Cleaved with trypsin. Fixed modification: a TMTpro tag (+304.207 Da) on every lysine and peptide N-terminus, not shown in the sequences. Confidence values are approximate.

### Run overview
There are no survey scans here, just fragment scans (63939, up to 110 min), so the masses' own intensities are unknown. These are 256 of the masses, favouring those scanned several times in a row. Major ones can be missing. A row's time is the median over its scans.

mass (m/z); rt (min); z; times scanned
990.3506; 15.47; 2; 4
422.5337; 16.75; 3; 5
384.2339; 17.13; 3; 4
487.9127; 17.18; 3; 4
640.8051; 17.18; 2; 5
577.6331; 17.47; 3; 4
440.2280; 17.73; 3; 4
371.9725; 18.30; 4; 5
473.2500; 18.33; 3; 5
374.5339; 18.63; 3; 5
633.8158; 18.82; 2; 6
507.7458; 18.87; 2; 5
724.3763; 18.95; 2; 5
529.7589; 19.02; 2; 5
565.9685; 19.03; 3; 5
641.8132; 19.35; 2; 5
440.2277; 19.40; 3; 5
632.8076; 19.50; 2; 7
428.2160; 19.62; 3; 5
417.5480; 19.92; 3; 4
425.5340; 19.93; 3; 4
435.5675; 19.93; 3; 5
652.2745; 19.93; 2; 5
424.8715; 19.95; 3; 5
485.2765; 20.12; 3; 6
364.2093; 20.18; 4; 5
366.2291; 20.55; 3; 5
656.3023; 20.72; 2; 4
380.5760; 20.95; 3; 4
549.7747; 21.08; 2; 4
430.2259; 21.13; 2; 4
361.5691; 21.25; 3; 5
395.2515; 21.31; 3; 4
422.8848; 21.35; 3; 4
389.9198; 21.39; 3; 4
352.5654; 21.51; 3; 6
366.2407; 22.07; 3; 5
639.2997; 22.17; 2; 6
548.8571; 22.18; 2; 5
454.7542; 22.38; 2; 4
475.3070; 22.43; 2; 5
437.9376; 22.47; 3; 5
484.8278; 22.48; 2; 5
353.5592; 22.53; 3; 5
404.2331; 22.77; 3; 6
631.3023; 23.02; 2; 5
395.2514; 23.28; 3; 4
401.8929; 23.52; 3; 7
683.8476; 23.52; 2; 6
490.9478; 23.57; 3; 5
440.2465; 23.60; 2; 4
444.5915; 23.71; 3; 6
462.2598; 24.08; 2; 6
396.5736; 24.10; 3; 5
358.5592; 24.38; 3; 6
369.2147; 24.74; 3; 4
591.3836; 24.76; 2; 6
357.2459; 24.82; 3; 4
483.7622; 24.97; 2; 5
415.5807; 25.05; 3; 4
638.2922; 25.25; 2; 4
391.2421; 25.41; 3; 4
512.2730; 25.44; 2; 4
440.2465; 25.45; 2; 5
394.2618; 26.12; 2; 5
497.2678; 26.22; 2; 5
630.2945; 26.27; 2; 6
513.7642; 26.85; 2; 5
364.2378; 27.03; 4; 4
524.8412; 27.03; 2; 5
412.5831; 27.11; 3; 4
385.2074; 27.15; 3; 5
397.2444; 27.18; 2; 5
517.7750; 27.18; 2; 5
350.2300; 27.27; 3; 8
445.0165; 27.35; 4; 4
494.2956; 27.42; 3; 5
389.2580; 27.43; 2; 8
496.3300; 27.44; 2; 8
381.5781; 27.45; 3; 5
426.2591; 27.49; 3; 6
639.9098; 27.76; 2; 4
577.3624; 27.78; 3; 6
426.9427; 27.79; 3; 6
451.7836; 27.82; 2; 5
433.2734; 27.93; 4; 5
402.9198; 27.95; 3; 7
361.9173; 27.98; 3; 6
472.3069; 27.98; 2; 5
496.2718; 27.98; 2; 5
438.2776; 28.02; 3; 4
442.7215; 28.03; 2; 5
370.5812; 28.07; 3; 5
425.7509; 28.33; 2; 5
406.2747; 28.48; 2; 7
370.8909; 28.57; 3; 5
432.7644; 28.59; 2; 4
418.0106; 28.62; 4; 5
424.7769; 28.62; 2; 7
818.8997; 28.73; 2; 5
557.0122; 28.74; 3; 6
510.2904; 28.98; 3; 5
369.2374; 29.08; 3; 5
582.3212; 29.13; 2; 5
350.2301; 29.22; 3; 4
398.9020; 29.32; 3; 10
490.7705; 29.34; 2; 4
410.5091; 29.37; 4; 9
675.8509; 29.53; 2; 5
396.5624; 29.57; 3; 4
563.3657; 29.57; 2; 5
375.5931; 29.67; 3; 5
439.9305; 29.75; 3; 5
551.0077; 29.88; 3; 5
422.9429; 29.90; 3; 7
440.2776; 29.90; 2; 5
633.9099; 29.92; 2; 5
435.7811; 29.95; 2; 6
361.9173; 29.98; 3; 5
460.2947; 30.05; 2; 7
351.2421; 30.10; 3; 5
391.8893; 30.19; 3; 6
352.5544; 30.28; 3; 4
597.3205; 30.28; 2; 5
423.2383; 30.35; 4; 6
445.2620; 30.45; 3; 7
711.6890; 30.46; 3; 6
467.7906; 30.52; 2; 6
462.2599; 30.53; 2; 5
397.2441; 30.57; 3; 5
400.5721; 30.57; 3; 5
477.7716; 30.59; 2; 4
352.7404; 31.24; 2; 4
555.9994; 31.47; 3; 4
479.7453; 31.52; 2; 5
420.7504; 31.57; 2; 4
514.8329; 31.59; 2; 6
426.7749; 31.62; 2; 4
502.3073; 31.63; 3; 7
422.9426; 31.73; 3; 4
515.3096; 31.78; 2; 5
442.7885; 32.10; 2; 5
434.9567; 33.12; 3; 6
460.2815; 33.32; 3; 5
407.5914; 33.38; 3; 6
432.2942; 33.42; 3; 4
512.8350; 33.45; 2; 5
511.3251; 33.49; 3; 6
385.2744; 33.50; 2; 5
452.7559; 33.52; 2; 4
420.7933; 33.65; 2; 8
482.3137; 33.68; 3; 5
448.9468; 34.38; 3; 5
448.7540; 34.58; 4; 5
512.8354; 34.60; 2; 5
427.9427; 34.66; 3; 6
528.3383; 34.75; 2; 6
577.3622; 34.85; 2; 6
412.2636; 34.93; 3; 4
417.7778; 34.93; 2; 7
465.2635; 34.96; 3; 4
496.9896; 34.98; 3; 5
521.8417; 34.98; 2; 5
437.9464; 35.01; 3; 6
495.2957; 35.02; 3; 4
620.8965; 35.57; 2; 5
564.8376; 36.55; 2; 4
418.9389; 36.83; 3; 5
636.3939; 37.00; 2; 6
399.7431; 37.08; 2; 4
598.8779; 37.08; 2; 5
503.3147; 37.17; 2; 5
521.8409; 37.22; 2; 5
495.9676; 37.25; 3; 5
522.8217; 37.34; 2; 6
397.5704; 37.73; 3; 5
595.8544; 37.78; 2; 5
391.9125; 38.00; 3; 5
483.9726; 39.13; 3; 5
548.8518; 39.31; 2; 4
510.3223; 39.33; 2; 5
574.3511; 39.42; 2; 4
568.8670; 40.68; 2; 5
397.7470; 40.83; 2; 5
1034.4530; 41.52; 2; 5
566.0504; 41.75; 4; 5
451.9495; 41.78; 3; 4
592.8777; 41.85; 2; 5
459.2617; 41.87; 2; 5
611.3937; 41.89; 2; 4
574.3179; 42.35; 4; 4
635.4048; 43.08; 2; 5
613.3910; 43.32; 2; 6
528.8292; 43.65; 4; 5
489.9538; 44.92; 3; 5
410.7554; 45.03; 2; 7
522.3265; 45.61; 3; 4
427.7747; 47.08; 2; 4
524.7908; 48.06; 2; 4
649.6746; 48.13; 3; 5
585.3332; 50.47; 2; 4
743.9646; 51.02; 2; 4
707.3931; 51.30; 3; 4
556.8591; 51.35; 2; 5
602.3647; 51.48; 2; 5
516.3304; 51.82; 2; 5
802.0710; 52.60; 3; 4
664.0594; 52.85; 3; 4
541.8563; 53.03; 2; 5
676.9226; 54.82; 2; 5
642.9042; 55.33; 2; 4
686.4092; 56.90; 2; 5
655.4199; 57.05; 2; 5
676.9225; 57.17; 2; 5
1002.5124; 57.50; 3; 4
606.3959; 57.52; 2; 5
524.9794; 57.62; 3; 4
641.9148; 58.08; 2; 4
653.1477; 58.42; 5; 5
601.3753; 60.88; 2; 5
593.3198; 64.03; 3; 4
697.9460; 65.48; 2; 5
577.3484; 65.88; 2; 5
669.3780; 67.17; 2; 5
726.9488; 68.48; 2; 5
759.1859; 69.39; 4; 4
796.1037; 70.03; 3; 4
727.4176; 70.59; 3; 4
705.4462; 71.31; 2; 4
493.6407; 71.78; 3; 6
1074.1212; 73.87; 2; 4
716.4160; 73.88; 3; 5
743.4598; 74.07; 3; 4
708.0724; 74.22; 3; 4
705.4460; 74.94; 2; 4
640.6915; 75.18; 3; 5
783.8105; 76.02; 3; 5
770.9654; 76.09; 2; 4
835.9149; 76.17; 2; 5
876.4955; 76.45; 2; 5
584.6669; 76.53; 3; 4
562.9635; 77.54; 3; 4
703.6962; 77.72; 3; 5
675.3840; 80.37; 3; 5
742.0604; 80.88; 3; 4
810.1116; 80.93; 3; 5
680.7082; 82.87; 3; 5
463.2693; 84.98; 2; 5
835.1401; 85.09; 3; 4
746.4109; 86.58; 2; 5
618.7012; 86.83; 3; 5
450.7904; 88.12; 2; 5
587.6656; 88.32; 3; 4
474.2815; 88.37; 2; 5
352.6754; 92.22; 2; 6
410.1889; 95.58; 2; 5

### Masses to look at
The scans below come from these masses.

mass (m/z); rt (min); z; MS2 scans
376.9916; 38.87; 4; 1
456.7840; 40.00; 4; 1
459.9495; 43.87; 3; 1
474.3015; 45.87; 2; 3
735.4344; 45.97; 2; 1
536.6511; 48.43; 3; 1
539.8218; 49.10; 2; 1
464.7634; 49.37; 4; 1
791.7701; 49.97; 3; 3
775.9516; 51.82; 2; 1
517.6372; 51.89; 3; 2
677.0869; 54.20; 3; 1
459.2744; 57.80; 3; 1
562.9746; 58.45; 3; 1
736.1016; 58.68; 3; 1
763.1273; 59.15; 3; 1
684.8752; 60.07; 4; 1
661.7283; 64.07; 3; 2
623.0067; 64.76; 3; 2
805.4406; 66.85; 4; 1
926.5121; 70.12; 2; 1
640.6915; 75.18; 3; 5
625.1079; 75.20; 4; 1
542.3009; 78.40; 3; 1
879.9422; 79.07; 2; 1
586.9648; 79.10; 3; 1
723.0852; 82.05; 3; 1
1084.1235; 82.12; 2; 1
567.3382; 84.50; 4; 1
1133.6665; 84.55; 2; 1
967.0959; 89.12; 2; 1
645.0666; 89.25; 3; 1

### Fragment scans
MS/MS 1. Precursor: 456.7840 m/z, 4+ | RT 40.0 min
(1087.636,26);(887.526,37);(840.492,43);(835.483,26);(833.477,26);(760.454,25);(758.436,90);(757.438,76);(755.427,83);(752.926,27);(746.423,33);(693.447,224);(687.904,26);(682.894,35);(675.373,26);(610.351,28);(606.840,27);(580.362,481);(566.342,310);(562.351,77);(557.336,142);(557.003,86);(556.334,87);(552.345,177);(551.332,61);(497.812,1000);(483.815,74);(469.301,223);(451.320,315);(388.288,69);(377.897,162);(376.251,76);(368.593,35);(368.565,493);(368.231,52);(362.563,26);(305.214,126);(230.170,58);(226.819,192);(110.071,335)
Putative IDs:
  AEKGHLEK | high
Fragment ions:
- 451.320: y1+
- 580.362: y2+
- 693.447: y3+
- 887.526: y5+
- 376.251: b1+
- 469.301: b3++
- 497.812: b4++
- 566.342: b5++
- 377.897: b5+++
- 562.351: y2-H2O+
- 557.336: b5-H2O++
- 110.071: immonium H
- 305.214: whole tag

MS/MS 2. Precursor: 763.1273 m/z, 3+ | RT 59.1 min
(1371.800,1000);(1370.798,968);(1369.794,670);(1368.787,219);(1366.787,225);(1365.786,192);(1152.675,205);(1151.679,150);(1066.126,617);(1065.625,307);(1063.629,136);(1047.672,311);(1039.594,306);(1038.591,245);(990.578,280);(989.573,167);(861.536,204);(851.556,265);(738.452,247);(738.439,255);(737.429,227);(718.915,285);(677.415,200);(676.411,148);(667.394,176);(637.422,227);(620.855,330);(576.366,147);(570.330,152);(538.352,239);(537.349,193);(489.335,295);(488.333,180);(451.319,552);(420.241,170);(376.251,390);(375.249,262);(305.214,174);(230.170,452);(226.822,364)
Putative IDs:
  DETGKTPVLTSVK | high
Fragment ions:
- 451.319: y1+
- 637.422: y3+
- 851.556: y5+
- 1047.672: y7+
- 420.241: b1+
- 570.330: b5++
- 620.855: b6++
- 718.915: b8++
- 861.536: y11-NH3++
- 305.214: whole tag

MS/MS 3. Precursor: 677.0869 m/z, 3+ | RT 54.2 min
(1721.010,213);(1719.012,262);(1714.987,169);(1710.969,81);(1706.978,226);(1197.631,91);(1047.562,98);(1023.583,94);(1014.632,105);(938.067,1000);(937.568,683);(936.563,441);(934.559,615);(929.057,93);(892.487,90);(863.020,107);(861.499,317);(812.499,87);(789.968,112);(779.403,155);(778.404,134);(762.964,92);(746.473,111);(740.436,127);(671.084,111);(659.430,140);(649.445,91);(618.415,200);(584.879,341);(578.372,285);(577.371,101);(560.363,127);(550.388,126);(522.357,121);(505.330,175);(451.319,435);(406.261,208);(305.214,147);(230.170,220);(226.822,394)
Putative IDs:
  TVLQDGEKVK | high
Fragment ions:
- 451.319: y1+
- 550.388: y2+
- 584.879: y5++
- 762.964: y8++
- 812.499: y9++
- 406.261: b1+
- 505.330: b2+
- 618.415: b3+
- 746.473: b4+
- 861.499: b5+
- 1047.562: b7+
- 740.436: b8++
- 789.968: b9++
- 671.084: precursor-H2O+++
- 305.214: whole tag

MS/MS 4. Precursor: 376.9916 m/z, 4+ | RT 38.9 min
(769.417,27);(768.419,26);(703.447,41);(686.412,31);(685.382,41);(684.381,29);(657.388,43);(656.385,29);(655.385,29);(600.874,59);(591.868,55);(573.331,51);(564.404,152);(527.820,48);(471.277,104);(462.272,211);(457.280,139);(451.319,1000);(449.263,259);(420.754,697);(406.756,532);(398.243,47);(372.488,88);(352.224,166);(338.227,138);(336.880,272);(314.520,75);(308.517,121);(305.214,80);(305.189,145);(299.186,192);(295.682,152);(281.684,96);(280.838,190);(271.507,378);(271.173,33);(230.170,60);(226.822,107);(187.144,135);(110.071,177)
Putative IDs:
  RELHTIK | high
Fragment ions:
- 451.319: y1+
- 564.404: y2+
- 295.682: b2++
- 703.447: b3+
- 352.224: b3++
- 420.754: b4++
- 280.838: b4+++
- 471.277: b5++
- 314.520: b5+++
- 527.820: b6++
- 573.331: b2-NH3+
- 686.412: b3-NH3+
- 462.272: b5-H2O++
- 372.488: precursor-H2O++++
- 110.071: immonium H
- 305.214: whole tag

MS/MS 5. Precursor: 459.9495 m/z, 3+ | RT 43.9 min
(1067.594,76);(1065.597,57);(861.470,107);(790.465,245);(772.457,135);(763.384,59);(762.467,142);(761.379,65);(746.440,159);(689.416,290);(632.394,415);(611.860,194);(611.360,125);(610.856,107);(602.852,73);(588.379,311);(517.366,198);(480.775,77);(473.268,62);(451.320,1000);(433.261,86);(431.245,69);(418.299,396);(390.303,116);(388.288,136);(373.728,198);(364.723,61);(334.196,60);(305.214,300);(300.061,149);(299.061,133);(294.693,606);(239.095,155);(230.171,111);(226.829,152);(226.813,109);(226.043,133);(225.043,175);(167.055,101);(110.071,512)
Putative IDs:
  LVDGTHK | high
Fragment ions:
- 451.320: y1+
- 588.379: y2+
- 294.693: y2++
- 373.728: y4++
- 861.470: y5+
- 431.245: y5++
- 480.775: y6++
- 418.299: b1+
- 517.366: b2+
- 632.394: b3+
- 689.416: b4+
- 790.465: b5+
- 364.723: y4-H2O++
- 772.457: b5-H2O+
- 390.303: a1+
- 762.467: a5+
- 110.071: immonium H
- 305.214: whole tag

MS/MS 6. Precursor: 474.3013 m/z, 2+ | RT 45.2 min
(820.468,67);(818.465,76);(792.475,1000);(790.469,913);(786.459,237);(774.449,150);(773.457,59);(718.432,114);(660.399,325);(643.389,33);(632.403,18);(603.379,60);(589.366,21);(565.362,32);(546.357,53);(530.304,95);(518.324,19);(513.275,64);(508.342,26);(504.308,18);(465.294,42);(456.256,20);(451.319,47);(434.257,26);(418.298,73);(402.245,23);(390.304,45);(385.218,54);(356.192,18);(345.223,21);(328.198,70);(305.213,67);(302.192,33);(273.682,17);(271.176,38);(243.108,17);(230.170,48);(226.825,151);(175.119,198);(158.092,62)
Putative IDs:
  LGAGGIR | medium
Fragment ions:
- 175.119: y1+
- 345.223: y3+
- 402.245: y4+
- 530.304: y6+
- 418.298: b1+
- 546.357: b3+
- 603.379: b4+
- 660.399: b5+
- 158.092: y1-NH3+
- 271.176: y2-NH3+
- 328.198: y3-NH3+
- 385.218: y4-NH3+
- 456.256: y5-NH3+
- 513.275: y6-NH3+
- 390.304: a1+
- 632.403: a5+
- 465.294: precursor-H2O++
- 243.108: GAGG internal
- 305.213: whole tag

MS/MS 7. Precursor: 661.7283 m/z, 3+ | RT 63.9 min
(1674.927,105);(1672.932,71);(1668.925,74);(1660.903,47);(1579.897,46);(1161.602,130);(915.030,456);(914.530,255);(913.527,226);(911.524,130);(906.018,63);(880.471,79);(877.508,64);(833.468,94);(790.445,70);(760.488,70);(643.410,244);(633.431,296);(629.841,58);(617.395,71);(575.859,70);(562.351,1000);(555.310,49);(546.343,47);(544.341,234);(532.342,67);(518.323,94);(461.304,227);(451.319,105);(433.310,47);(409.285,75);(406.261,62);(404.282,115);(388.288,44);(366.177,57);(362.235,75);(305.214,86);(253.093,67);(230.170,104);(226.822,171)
Putative IDs:
  VTVNDITETVRK | fairly high
Fragment ions:
- 451.319: y1+
- 575.859: y7++
- 1579.897: y11+
- 790.445: y11++
- 404.282: b1+
- 833.468: b5+
- 433.310: y1-H2O+
- 305.214: whole tag

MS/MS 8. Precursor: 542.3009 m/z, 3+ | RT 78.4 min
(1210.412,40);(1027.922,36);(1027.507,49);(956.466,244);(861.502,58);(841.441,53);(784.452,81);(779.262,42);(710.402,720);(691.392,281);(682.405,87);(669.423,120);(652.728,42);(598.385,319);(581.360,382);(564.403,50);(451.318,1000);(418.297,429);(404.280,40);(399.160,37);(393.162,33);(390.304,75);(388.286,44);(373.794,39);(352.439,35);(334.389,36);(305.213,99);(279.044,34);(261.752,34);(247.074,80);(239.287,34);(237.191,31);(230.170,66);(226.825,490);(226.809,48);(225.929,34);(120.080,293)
Putative IDs:
  LYEMDAFK | high
Fragment ions:
- 451.318: y1+
- 598.385: y2+
- 669.423: y3+
- 784.452: y4+
- 418.297: b1+
- 581.360: b2+
- 710.402: b3+
- 841.441: b4+
- 956.466: b5+
- 1027.507: b6+
- 390.304: a1+
- 682.405: a3+
- 247.074: MD internal
- 120.080: immonium F
- 305.213: whole tag

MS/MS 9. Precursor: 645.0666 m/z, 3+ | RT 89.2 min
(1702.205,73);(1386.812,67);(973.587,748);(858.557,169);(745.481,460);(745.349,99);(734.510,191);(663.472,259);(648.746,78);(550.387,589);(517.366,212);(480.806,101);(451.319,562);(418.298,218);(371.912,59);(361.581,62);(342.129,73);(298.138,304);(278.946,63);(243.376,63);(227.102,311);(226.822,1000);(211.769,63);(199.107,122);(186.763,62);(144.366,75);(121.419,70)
Putative IDs:
  IVEVLDPEALVK | high
Fragment ions:
- 451.319: y1+
- 550.387: y2+
- 663.472: y3+
- 734.510: y4+
- 480.806: y6++
- 418.298: b1+
- 517.366: b2+
- 745.481: b4+
- 858.557: b5+
- 973.587: b6+
- 199.107: PE-CO internal
- 227.102: PE internal
- 298.138: PEA internal
- 342.129: DPE internal

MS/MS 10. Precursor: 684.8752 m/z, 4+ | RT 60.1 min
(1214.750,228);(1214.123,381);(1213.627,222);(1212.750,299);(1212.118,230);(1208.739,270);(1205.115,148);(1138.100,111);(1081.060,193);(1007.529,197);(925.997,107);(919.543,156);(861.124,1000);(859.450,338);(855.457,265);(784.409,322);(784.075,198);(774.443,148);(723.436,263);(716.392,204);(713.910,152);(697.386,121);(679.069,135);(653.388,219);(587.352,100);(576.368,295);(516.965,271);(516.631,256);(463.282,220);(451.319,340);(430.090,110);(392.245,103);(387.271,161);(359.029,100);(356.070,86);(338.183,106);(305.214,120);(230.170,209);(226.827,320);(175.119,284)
Putative IDs:
  SAIFYTSDKQRDEAEIVR | high
Fragment ions:
- 175.119: y1+
- 387.271: y3+
- 587.352: y5+
- 716.392: y6+
- 774.443: y10++
- 516.631: y10+++
- 925.997: y13++
- 1007.529: y14++
- 1081.060: y15++
- 392.245: b1+
- 463.282: b2+
- 576.368: b3+
- 723.436: b4+
- 784.075: b15+++
- 305.214: whole tag
- 516.965: y10+++ M+1
- 784.409: b15+++ M+1

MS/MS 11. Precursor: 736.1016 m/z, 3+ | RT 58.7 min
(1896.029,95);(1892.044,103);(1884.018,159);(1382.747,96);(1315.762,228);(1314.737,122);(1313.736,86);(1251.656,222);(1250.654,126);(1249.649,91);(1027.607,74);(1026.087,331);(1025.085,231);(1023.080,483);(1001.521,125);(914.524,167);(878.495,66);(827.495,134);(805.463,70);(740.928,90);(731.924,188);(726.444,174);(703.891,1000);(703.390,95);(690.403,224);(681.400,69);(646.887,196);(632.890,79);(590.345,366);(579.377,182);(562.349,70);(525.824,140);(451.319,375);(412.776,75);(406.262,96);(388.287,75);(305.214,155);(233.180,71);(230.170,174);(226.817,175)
Putative IDs:
  KSPEELSTFQK | high
Fragment ions:
- 451.319: y1+
- 579.377: y2+
- 726.444: y3+
- 827.495: y4+
- 914.524: y5+
- 1027.607: y6+
- 1382.747: y9+
- 412.776: b2++
- 525.824: b4++
- 590.345: b5++
- 646.887: b6++
- 690.403: b7++
- 740.928: b8++
- 878.495: b10++
- 562.349: y2-NH3+
- 681.400: b7-H2O++
- 731.924: b8-H2O++
- 805.463: b9-H2O++
- 305.214: whole tag

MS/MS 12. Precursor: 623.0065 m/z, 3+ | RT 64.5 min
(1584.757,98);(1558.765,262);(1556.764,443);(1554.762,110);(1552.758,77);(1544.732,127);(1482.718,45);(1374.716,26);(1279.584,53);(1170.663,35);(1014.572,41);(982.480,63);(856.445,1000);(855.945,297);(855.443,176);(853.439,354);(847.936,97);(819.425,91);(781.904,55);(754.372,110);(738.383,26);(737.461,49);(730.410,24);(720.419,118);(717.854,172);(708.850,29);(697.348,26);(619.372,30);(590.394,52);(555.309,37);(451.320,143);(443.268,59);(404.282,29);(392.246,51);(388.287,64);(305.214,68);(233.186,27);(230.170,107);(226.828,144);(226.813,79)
Putative IDs: unassigned

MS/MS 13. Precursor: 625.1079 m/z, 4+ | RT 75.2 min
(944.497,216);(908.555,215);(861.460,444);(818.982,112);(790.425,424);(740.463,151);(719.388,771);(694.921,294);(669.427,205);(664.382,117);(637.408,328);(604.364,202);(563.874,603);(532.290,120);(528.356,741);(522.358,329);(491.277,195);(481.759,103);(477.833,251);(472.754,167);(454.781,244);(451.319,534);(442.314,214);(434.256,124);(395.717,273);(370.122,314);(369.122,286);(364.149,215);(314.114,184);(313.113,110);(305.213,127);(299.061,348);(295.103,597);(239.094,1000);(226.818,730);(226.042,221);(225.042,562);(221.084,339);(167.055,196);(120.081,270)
Putative IDs:
  EGIDAATFDFATAKK | high
Fragment ions:
- 451.319: y1+
- 442.314: y2++
- 477.833: y3++
- 528.356: y4++
- 563.874: y5++
- 637.408: y6++
- 694.921: y7++
- 818.982: y9++
- 434.256: b1+
- 491.277: b2+
- 604.364: b3+
- 719.388: b4+
- 790.425: b5+
- 861.460: b6+
- 944.497: b7-H2O+
- 364.149: TFD internal
- 120.081: immonium F
- 305.213: whole tag

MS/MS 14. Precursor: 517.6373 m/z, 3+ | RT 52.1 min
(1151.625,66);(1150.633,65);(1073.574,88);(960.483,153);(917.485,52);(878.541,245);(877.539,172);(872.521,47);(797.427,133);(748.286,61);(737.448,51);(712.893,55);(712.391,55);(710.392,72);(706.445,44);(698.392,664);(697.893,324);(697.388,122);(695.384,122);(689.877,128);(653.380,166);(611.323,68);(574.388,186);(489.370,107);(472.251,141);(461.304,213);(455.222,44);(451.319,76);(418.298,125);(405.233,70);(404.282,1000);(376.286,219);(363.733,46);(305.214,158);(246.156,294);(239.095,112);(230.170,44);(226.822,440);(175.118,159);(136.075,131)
Putative IDs:
  GVLYSVRPEAR | high
Fragment ions:
- 175.118: y1+
- 246.156: y2+
- 472.251: y4+
- 461.304: b2+
- 574.388: b3+
- 737.448: b4+
- 653.380: b9++
- 455.222: y4-NH3+
- 611.323: y5-NH3+
- 710.392: y6-NH3+
- 797.427: y7-NH3+
- 960.483: y8-NH3+
- 1073.574: y9-NH3+
- 136.075: immonium Y
- 305.214: whole tag

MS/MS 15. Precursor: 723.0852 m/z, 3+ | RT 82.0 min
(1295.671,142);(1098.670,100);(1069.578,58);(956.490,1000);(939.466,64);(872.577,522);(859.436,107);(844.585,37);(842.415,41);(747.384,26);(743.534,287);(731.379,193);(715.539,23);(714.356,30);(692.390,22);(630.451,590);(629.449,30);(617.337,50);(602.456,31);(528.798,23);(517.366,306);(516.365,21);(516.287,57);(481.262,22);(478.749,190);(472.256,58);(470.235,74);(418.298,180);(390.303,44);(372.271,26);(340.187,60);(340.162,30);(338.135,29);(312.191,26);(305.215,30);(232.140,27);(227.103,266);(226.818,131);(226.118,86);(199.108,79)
Putative IDs:
  IVLIEPEIPQNTGNIGR | high
Fragment ions:
- 232.140: y2+
- 516.287: y5+
- 617.337: y6+
- 731.379: y7+
- 859.436: y8+
- 956.490: y9+
- 478.749: y9++
- 1069.578: y10+
- 1295.671: y12+
- 418.298: b1+
- 517.366: b2+
- 630.451: b3+
- 743.534: b4+
- 872.577: b5+
- 1098.670: b7+
- 714.356: y7-NH3+
- 842.415: y8-NH3+
- 939.466: y9-NH3+
- 470.235: y9-NH3++
- 390.303: a1+
- 602.456: a3+
- 715.539: a4+
- 844.585: a5+
- 199.108: EP-CO internal
- 226.118: PQ internal
- 227.103: EP internal
- 340.162: PQN internal
- 340.187: IEP internal
- 305.215: whole tag

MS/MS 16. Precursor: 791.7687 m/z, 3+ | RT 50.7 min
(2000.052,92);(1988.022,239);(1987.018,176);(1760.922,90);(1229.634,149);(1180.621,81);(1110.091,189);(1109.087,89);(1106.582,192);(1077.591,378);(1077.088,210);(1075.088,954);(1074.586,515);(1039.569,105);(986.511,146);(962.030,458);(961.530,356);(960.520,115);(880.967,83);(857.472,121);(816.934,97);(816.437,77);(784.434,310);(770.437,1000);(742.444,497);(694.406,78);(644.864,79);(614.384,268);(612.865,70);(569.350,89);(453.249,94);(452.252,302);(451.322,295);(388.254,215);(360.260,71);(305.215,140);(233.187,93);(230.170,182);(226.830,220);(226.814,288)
Putative IDs:
  M(ox)PYKGSVEN(deam)GAYK | high
Fragment ions:
- 451.322: y1+
- 614.384: y2+
- 742.444: y4+
- 857.472: y5+
- 986.511: y6+
- 1229.634: y9+
- 961.530: y12++
- 452.252: b1+
- 644.864: b6++
- 694.406: b7++
- 816.437: b9++
- 770.437: precursor-CH4SO+++
- 305.215: whole tag
- 816.934: b9++ M+1
- 962.030: y12++ M+1

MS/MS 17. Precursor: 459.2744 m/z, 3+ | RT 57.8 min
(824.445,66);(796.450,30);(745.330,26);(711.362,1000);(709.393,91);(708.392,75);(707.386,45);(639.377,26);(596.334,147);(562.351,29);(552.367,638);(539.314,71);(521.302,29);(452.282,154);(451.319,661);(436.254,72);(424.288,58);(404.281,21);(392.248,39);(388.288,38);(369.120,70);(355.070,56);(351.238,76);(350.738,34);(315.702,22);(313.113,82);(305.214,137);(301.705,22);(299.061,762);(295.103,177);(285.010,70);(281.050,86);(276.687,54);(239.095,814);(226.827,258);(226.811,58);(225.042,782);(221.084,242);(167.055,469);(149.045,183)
Putative IDs:
  FSGDITK | high
Fragment ions:
- 451.319: y1+
- 552.367: y2+
- 276.687: y2++
- 452.282: b1+
- 539.314: b2+
- 596.334: b3+
- 711.362: b4+
- 824.445: b5+
- 521.302: b2-H2O+
- 424.288: a1+
- 796.450: a5+
- 305.214: whole tag

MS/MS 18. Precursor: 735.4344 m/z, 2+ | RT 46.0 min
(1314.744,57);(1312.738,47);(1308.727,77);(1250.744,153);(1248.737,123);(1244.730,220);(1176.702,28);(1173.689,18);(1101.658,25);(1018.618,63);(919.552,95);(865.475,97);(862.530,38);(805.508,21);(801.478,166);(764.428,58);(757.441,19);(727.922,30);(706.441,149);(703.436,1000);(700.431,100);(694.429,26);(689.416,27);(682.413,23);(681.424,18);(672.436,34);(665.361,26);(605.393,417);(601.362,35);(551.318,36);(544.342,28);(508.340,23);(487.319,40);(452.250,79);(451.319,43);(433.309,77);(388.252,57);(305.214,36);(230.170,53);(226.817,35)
Putative IDs:
  M(ox)VGGVTPGK | high
Fragment ions:
- 451.319: y1+
- 508.340: y2+
- 605.393: y3+
- 706.441: y4+
- 805.508: y5+
- 862.530: y6+
- 919.552: y7+
- 1018.618: y8+
- 452.250: b1+
- 551.318: b2+
- 665.361: b4+
- 764.428: b5+
- 865.475: b6+
- 433.309: y1-H2O+
- 689.416: y4-NH3+
- 487.319: b2-CH4SO+
- 544.342: b3-CH4SO+
- 601.362: b4-CH4SO+
- 700.431: b5-CH4SO+
- 801.478: b6-CH4SO+
- 703.436: precursor-CH4SO++
- 305.214: whole tag

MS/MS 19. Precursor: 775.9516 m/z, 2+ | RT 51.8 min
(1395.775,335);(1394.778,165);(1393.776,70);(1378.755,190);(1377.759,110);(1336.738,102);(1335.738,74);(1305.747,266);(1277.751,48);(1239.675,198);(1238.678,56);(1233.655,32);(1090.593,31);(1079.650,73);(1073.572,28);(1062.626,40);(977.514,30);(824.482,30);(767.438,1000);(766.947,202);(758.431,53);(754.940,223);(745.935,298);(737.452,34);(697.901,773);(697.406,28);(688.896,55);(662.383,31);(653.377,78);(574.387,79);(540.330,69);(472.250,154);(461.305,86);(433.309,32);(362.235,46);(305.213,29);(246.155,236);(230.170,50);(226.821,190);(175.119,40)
Same neutral mass as scan 14, in a different charge state and at about the same time. Shared peaks include scan 14's b2+, b3+, b4+, b9++, y1+, y2+ and y4+.
Putative IDs:
  GVLYSVRPEAR | high
Fragment ions:
- 175.119: y1+
- 246.155: y2+
- 472.250: y4+
- 977.514: y8+
- 1090.593: y9+
- 362.235: b1+
- 461.305: b2+
- 574.387: b3+
- 737.452: b4+
- 824.482: b5+
- 1079.650: b7+
- 540.330: b7++
- 1305.747: b9+
- 653.377: b9++
- 688.896: b10++
- 1073.572: y9-NH3+
- 1062.626: b7-NH3+
- 433.309: a2+
- 1277.751: a9+
- 766.947: precursor-H2O++
- 767.438: precursor-NH3++
- 305.213: whole tag

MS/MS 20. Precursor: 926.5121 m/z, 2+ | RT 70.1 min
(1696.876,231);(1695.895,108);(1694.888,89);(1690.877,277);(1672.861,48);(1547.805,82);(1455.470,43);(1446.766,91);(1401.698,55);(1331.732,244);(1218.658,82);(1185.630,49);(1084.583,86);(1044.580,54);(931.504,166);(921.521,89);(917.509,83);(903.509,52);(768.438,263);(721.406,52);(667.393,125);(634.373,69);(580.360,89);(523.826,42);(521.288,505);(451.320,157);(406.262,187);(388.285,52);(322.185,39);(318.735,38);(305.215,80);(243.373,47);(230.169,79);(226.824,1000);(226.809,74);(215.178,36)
Putative IDs:
  TDRSANPSPGNK | low
Fragment ions:
- 451.320: y1+
- 903.509: y6+
- 1331.732: y10+
- 1446.766: y11+
- 406.262: b1+
- 521.288: b2+
- 1401.698: b11+
- 917.509: precursor-H2O++
- 305.215: whole tag

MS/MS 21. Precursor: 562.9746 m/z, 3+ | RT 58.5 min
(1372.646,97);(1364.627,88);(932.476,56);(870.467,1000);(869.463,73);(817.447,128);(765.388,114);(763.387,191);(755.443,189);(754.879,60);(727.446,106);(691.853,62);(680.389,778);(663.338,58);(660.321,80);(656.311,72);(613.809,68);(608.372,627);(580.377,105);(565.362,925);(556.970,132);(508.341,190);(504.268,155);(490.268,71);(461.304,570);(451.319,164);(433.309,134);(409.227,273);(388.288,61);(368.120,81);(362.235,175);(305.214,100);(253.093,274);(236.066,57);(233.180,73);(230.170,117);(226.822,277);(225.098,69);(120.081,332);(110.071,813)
Putative IDs:
  GVFFDHDGGK | high
Fragment ions:
- 451.319: y1+
- 508.341: y2+
- 565.362: y3+
- 680.389: y4+
- 817.447: y5+
- 409.227: y5++
- 932.476: y6+
- 613.809: y8++
- 663.338: y9++
- 362.235: b1+
- 461.304: b2+
- 608.372: b3+
- 755.443: b4+
- 870.467: b5+
- 504.268: b6++
- 433.309: a2+
- 580.377: a3+
- 727.446: a4+
- 556.970: precursor-H2O+++
- 225.098: DH-CO internal
- 253.093: DH internal
- 368.120: DHD internal
- 110.071: immonium H
- 120.081: immonium F
- 305.214: whole tag

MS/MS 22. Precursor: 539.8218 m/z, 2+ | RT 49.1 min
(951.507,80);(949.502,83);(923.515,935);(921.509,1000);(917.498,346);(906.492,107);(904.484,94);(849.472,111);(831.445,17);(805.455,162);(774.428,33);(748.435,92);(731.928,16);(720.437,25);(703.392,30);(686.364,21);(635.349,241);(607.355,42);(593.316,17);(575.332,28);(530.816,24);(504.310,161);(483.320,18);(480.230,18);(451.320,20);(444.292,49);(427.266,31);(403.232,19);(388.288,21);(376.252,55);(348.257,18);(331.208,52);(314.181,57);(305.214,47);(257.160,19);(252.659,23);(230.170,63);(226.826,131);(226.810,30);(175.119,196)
Putative IDs:
  AQMIGVR | high
Fragment ions:
- 175.119: y1+
- 331.208: y3+
- 444.292: y4+
- 575.332: y5+
- 703.392: y6+
- 376.252: b1+
- 504.310: b2+
- 635.349: b3+
- 748.435: b4+
- 805.455: b5+
- 257.160: y2-NH3+
- 314.181: y3-NH3+
- 427.266: y4-NH3+
- 686.364: y6-NH3+
- 348.257: a1+
- 607.355: a3+
- 720.437: a4+
- 530.816: precursor-H2O++
- 305.214: whole tag

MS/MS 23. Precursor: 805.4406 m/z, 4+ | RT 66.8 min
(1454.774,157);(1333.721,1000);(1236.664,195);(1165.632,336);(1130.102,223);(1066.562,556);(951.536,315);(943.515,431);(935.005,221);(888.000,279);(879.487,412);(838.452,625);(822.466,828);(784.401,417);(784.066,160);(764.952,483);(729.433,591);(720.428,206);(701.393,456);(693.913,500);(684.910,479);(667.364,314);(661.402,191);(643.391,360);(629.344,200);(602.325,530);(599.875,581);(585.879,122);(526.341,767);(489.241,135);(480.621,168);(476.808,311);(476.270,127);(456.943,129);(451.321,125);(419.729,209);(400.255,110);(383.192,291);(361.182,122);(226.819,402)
Putative IDs:
  KSQVFSTAADNQPAVDIHVLQGER | high
Fragment ions:
- 361.182: y3+
- 489.241: y4+
- 602.325: y5+
- 701.393: y6+
- 838.452: y7+
- 419.729: y7++
- 951.536: y8+
- 476.270: y8++
- 1066.562: y9+
- 1165.632: y10+
- 1236.664: y11+
- 1333.721: y12+
- 667.364: y12++
- 476.808: b3++
- 526.341: b4++
- 599.875: b5++
- 643.391: b6++
- 693.913: b7++
- 729.433: b8++
- 764.952: b9++
- 822.466: b10++
- 879.487: b11++
- 943.515: b12++
- 684.910: b7-H2O++
- 720.428: b8-H2O++
- 935.005: b12-NH3++
- 383.192: PAVD internal

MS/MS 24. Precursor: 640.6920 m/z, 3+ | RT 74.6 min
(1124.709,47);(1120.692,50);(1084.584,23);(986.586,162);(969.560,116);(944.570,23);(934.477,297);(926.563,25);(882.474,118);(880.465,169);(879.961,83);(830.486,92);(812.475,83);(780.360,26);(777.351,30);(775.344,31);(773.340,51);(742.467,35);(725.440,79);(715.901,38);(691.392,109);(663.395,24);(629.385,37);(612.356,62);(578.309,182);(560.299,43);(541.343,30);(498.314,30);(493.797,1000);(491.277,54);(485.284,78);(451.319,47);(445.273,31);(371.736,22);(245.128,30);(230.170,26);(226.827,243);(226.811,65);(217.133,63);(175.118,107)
Putative IDs:
  GQ(deam)SLQDPFLNALRR | high
Fragment ions:
- 175.118: y1+
- 629.385: y5+
- 742.467: y6+
- 371.736: y6++
- 445.273: y7++
- 986.586: y8+
- 493.797: y8++
- 491.277: b2+
- 578.309: b3+
- 691.392: b4+
- 934.477: b6+
- 498.314: y4-NH3+
- 612.356: y5-NH3+
- 725.440: y6-NH3+
- 969.560: y8-NH3+
- 485.284: y8-NH3++
- 1084.584: y9-NH3+
- 560.299: b3-H2O+
- 663.395: a4+
- 217.133: PF-CO internal
- 245.128: PF internal

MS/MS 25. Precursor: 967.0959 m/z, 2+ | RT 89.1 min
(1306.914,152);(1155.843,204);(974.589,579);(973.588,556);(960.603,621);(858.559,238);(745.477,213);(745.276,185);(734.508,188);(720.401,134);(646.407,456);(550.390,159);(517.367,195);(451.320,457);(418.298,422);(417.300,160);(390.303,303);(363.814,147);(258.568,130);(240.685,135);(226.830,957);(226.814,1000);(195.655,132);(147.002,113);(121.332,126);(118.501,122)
Same neutral mass as scan 9, at another charge and at about the same time. Recurring here: scan 9's b1+, b2+, b4+, b5+, b6+, y1+, y2+ and y4+.
Putative IDs:
  IVEVLDPEALVK | high
Fragment ions:
- 451.320: y1+
- 550.390: y2+
- 734.508: y4+
- 960.603: y6+
- 418.298: b1+
- 517.367: b2+
- 646.407: b3+
- 745.477: b4+
- 858.559: b5+
- 973.588: b6+
- 390.303: a1+
- 974.589: b6+ M+1

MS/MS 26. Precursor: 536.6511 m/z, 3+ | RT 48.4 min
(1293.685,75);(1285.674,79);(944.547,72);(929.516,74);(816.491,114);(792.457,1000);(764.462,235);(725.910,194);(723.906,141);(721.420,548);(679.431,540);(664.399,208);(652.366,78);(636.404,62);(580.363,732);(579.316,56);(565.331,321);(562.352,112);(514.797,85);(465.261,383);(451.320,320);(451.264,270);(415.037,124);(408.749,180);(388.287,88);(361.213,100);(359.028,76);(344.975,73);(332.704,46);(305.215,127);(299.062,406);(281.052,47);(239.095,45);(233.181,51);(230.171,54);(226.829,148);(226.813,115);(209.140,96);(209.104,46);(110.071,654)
Putative IDs:
  PYVGAHVEK | high
Fragment ions:
- 451.320: y1+
- 580.363: y2+
- 679.431: y3+
- 816.491: y4+
- 408.749: y4++
- 944.547: y6+
- 565.331: b2+
- 664.399: b3+
- 721.420: b4+
- 792.457: b5+
- 929.516: b6+
- 465.261: b6++
- 514.797: b7++
- 579.316: b8++
- 562.352: y2-H2O+
- 636.404: a3+
- 764.462: a5+
- 209.104: AH internal
- 110.071: immonium H
- 305.215: whole tag

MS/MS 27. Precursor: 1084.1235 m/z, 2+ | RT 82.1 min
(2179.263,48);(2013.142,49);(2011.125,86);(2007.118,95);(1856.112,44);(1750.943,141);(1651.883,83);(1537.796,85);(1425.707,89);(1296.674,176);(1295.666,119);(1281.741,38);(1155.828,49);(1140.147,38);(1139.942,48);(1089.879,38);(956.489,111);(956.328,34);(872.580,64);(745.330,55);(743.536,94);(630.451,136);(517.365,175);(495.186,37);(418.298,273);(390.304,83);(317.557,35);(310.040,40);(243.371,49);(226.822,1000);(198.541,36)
Same neutral mass as scan 15, in a different charge state and at about the same time. Recurring here: scan 15's b1+, b2+, b3+, b4+, b5+, y9+ and y12+.
Putative IDs:
  IVLIEPEIPQNTGNIGR | fairly high
Fragment ions:
- 956.489: y9+
- 1295.666: y12+
- 1537.796: y14+
- 418.298: b1+
- 517.365: b2+
- 630.451: b3+
- 743.536: b4+
- 872.580: b5+
- 390.304: a1+
- 1296.674: y12+ M+1

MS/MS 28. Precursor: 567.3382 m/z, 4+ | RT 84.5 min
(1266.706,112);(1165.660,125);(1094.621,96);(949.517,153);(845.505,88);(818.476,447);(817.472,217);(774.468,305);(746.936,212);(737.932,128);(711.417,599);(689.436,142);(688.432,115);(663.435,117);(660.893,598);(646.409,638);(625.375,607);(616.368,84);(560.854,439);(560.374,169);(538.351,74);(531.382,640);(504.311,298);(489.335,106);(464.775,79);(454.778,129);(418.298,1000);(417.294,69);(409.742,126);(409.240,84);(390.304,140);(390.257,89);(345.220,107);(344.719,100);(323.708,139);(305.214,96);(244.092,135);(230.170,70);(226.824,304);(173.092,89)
Putative IDs:
  LIDQATAEIVETAKR | high
Fragment ions:
- 226.824: y3+++
- 390.257: y4++
- 454.778: y5++
- 504.311: y6++
- 560.854: y7++
- 625.375: y8++
- 660.893: y9++
- 711.417: y10++
- 746.936: y11++
- 418.298: b1+
- 531.382: b2+
- 646.409: b3+
- 774.468: b4+
- 845.505: b5+
- 616.368: y8-H2O++
- 737.932: y11-H2O++
- 390.304: a1+
- 173.092: AT internal
- 244.092: DQ internal
- 305.214: whole tag

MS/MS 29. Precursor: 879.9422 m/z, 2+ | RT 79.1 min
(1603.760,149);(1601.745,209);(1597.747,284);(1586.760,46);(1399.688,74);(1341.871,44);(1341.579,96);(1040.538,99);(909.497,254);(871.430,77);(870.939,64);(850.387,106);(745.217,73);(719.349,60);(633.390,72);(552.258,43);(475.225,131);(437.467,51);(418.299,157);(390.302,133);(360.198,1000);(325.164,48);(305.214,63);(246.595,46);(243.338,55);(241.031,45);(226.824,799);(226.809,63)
Putative IDs:
  INTFEMPFN(deam)GQR | high
Fragment ions:
- 360.198: y3+
- 475.225: y4+
- 719.349: y6+
- 850.387: y7+
- 1341.579: y11+
- 418.299: b1+
- 633.390: b3+
- 909.497: b5+
- 1040.538: b6+
- 1399.688: b9+
- 390.302: a1+
- 870.939: precursor-H2O++
- 871.430: precursor-NH3++
- 305.214: whole tag

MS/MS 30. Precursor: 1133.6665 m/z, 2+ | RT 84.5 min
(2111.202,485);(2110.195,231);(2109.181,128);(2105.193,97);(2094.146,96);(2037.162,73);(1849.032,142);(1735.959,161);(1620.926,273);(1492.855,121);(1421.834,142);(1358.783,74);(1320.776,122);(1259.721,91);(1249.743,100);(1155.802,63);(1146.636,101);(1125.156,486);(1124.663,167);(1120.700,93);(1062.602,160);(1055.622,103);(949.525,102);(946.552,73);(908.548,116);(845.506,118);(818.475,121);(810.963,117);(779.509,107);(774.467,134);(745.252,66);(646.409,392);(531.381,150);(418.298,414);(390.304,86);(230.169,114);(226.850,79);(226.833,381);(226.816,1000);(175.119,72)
The same neutral mass as scan 28, in a different charge state and at about the same time. The peaks in common include that scan's b1+, b2+, b3+, b4+ and b5+.
Putative IDs:
  LIDQATAEIVETAKR | high
Fragment ions:
- 175.119: y1+
- 779.509: y4+
- 908.548: y5+
- 1120.700: y7+
- 1249.743: y8+
- 1320.776: y9+
- 1421.834: y10+
- 1492.855: y11+
- 1620.926: y12+
- 810.963: y12++
- 1735.959: y13+
- 1849.032: y14+
- 418.298: b1+
- 531.381: b2+
- 646.409: b3+
- 774.467: b4+
- 845.506: b5+
- 946.552: b6+
- 1146.636: b8+
- 1259.721: b9+
- 1358.783: b10+
- 390.304: a1+
- 1124.663: precursor-H2O++
- 1125.156: precursor-NH3++

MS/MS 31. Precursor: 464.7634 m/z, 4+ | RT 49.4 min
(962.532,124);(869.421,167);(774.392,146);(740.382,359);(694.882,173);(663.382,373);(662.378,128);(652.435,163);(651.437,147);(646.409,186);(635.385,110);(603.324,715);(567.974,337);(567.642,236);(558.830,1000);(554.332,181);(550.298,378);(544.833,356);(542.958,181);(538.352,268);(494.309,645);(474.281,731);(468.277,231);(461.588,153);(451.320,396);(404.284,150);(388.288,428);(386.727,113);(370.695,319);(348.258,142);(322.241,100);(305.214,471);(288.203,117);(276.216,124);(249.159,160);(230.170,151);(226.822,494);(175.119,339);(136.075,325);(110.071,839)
Putative IDs:
  YSKEHEWLR | high
Fragment ions:
- 175.119: y1+
- 288.203: y2+
- 474.281: y3+
- 603.324: y4+
- 740.382: y5+
- 370.695: y5++
- 869.421: y6+
- 694.882: y8++
- 468.277: b1+
- 494.309: b3++
- 558.830: b4++
- 461.588: b6+++
- 110.071: immonium H
- 136.075: immonium Y
- 305.214: whole tag

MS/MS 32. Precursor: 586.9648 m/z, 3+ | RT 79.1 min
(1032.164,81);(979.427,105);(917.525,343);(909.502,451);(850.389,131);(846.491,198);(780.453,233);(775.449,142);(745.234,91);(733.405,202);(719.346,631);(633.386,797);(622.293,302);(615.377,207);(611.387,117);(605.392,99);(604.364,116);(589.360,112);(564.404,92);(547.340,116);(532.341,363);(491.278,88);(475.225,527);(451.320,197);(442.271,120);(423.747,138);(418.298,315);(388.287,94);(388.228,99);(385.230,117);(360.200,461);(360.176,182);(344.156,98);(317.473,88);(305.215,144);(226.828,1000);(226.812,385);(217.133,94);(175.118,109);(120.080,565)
Same neutral mass as scan 29, at another charge and at about the same time. Shared peaks include scan 29's b1+, b3+, b5+, y3+, y4+, y6+ and y7+.
Putative IDs:
  INTFEMPFN(deam)GQR | fairly high
Fragment ions:
- 175.118: y1+
- 360.200: y3+
- 475.225: y4+
- 622.293: y5+
- 719.346: y6+
- 360.176: y6++
- 850.389: y7+
- 979.427: y8+
- 418.298: b1+
- 532.341: b2+
- 633.386: b3+
- 780.453: b4+
- 909.502: b5+
- 615.377: b3-H2O+
- 605.392: a3+
- 120.080: immonium F
- 305.215: whole tag

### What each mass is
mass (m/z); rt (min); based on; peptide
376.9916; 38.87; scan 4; RELHTIK
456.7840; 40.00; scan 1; AEKGHLEK
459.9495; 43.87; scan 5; LVDGTHK
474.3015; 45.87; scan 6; LGAGGIR (uncertain)
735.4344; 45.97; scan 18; M(ox)VGGVTPGK
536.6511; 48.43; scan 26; PYVGAHVEK
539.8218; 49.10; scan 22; AQMIGVR
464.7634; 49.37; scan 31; YSKEHEWLR
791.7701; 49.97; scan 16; M(ox)PYKGSVEN(deam)GAYK
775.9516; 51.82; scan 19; GVLYSVRPEAR
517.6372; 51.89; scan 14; GVLYSVRPEAR
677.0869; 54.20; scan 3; TVLQDGEKVK
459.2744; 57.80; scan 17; FSGDITK
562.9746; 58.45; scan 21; GVFFDHDGGK
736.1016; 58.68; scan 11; KSPEELSTFQK
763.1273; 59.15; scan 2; DETGKTPVLTSVK
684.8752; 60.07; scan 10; SAIFYTSDKQRDEAEIVR
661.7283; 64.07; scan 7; VTVNDITETVRK
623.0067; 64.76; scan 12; not assigned
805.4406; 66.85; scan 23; KSQVFSTAADNQPAVDIHVLQGER
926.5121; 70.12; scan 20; TDRSANPSPGNK (uncertain)
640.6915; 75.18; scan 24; GQ(deam)SLQDPFLNALRR
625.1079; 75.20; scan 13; EGIDAATFDFATAKK
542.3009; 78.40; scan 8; LYEMDAFK
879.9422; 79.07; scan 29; INTFEMPFN(deam)GQR
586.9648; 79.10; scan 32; INTFEMPFN(deam)GQR
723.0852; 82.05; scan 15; IVLIEPEIPQNTGNIGR
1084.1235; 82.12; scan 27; IVLIEPEIPQNTGNIGR
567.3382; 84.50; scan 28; LIDQATAEIVETAKR
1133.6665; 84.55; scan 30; LIDQATAEIVETAKR
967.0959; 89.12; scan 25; IVEVLDPEALVK
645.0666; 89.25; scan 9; IVEVLDPEALVK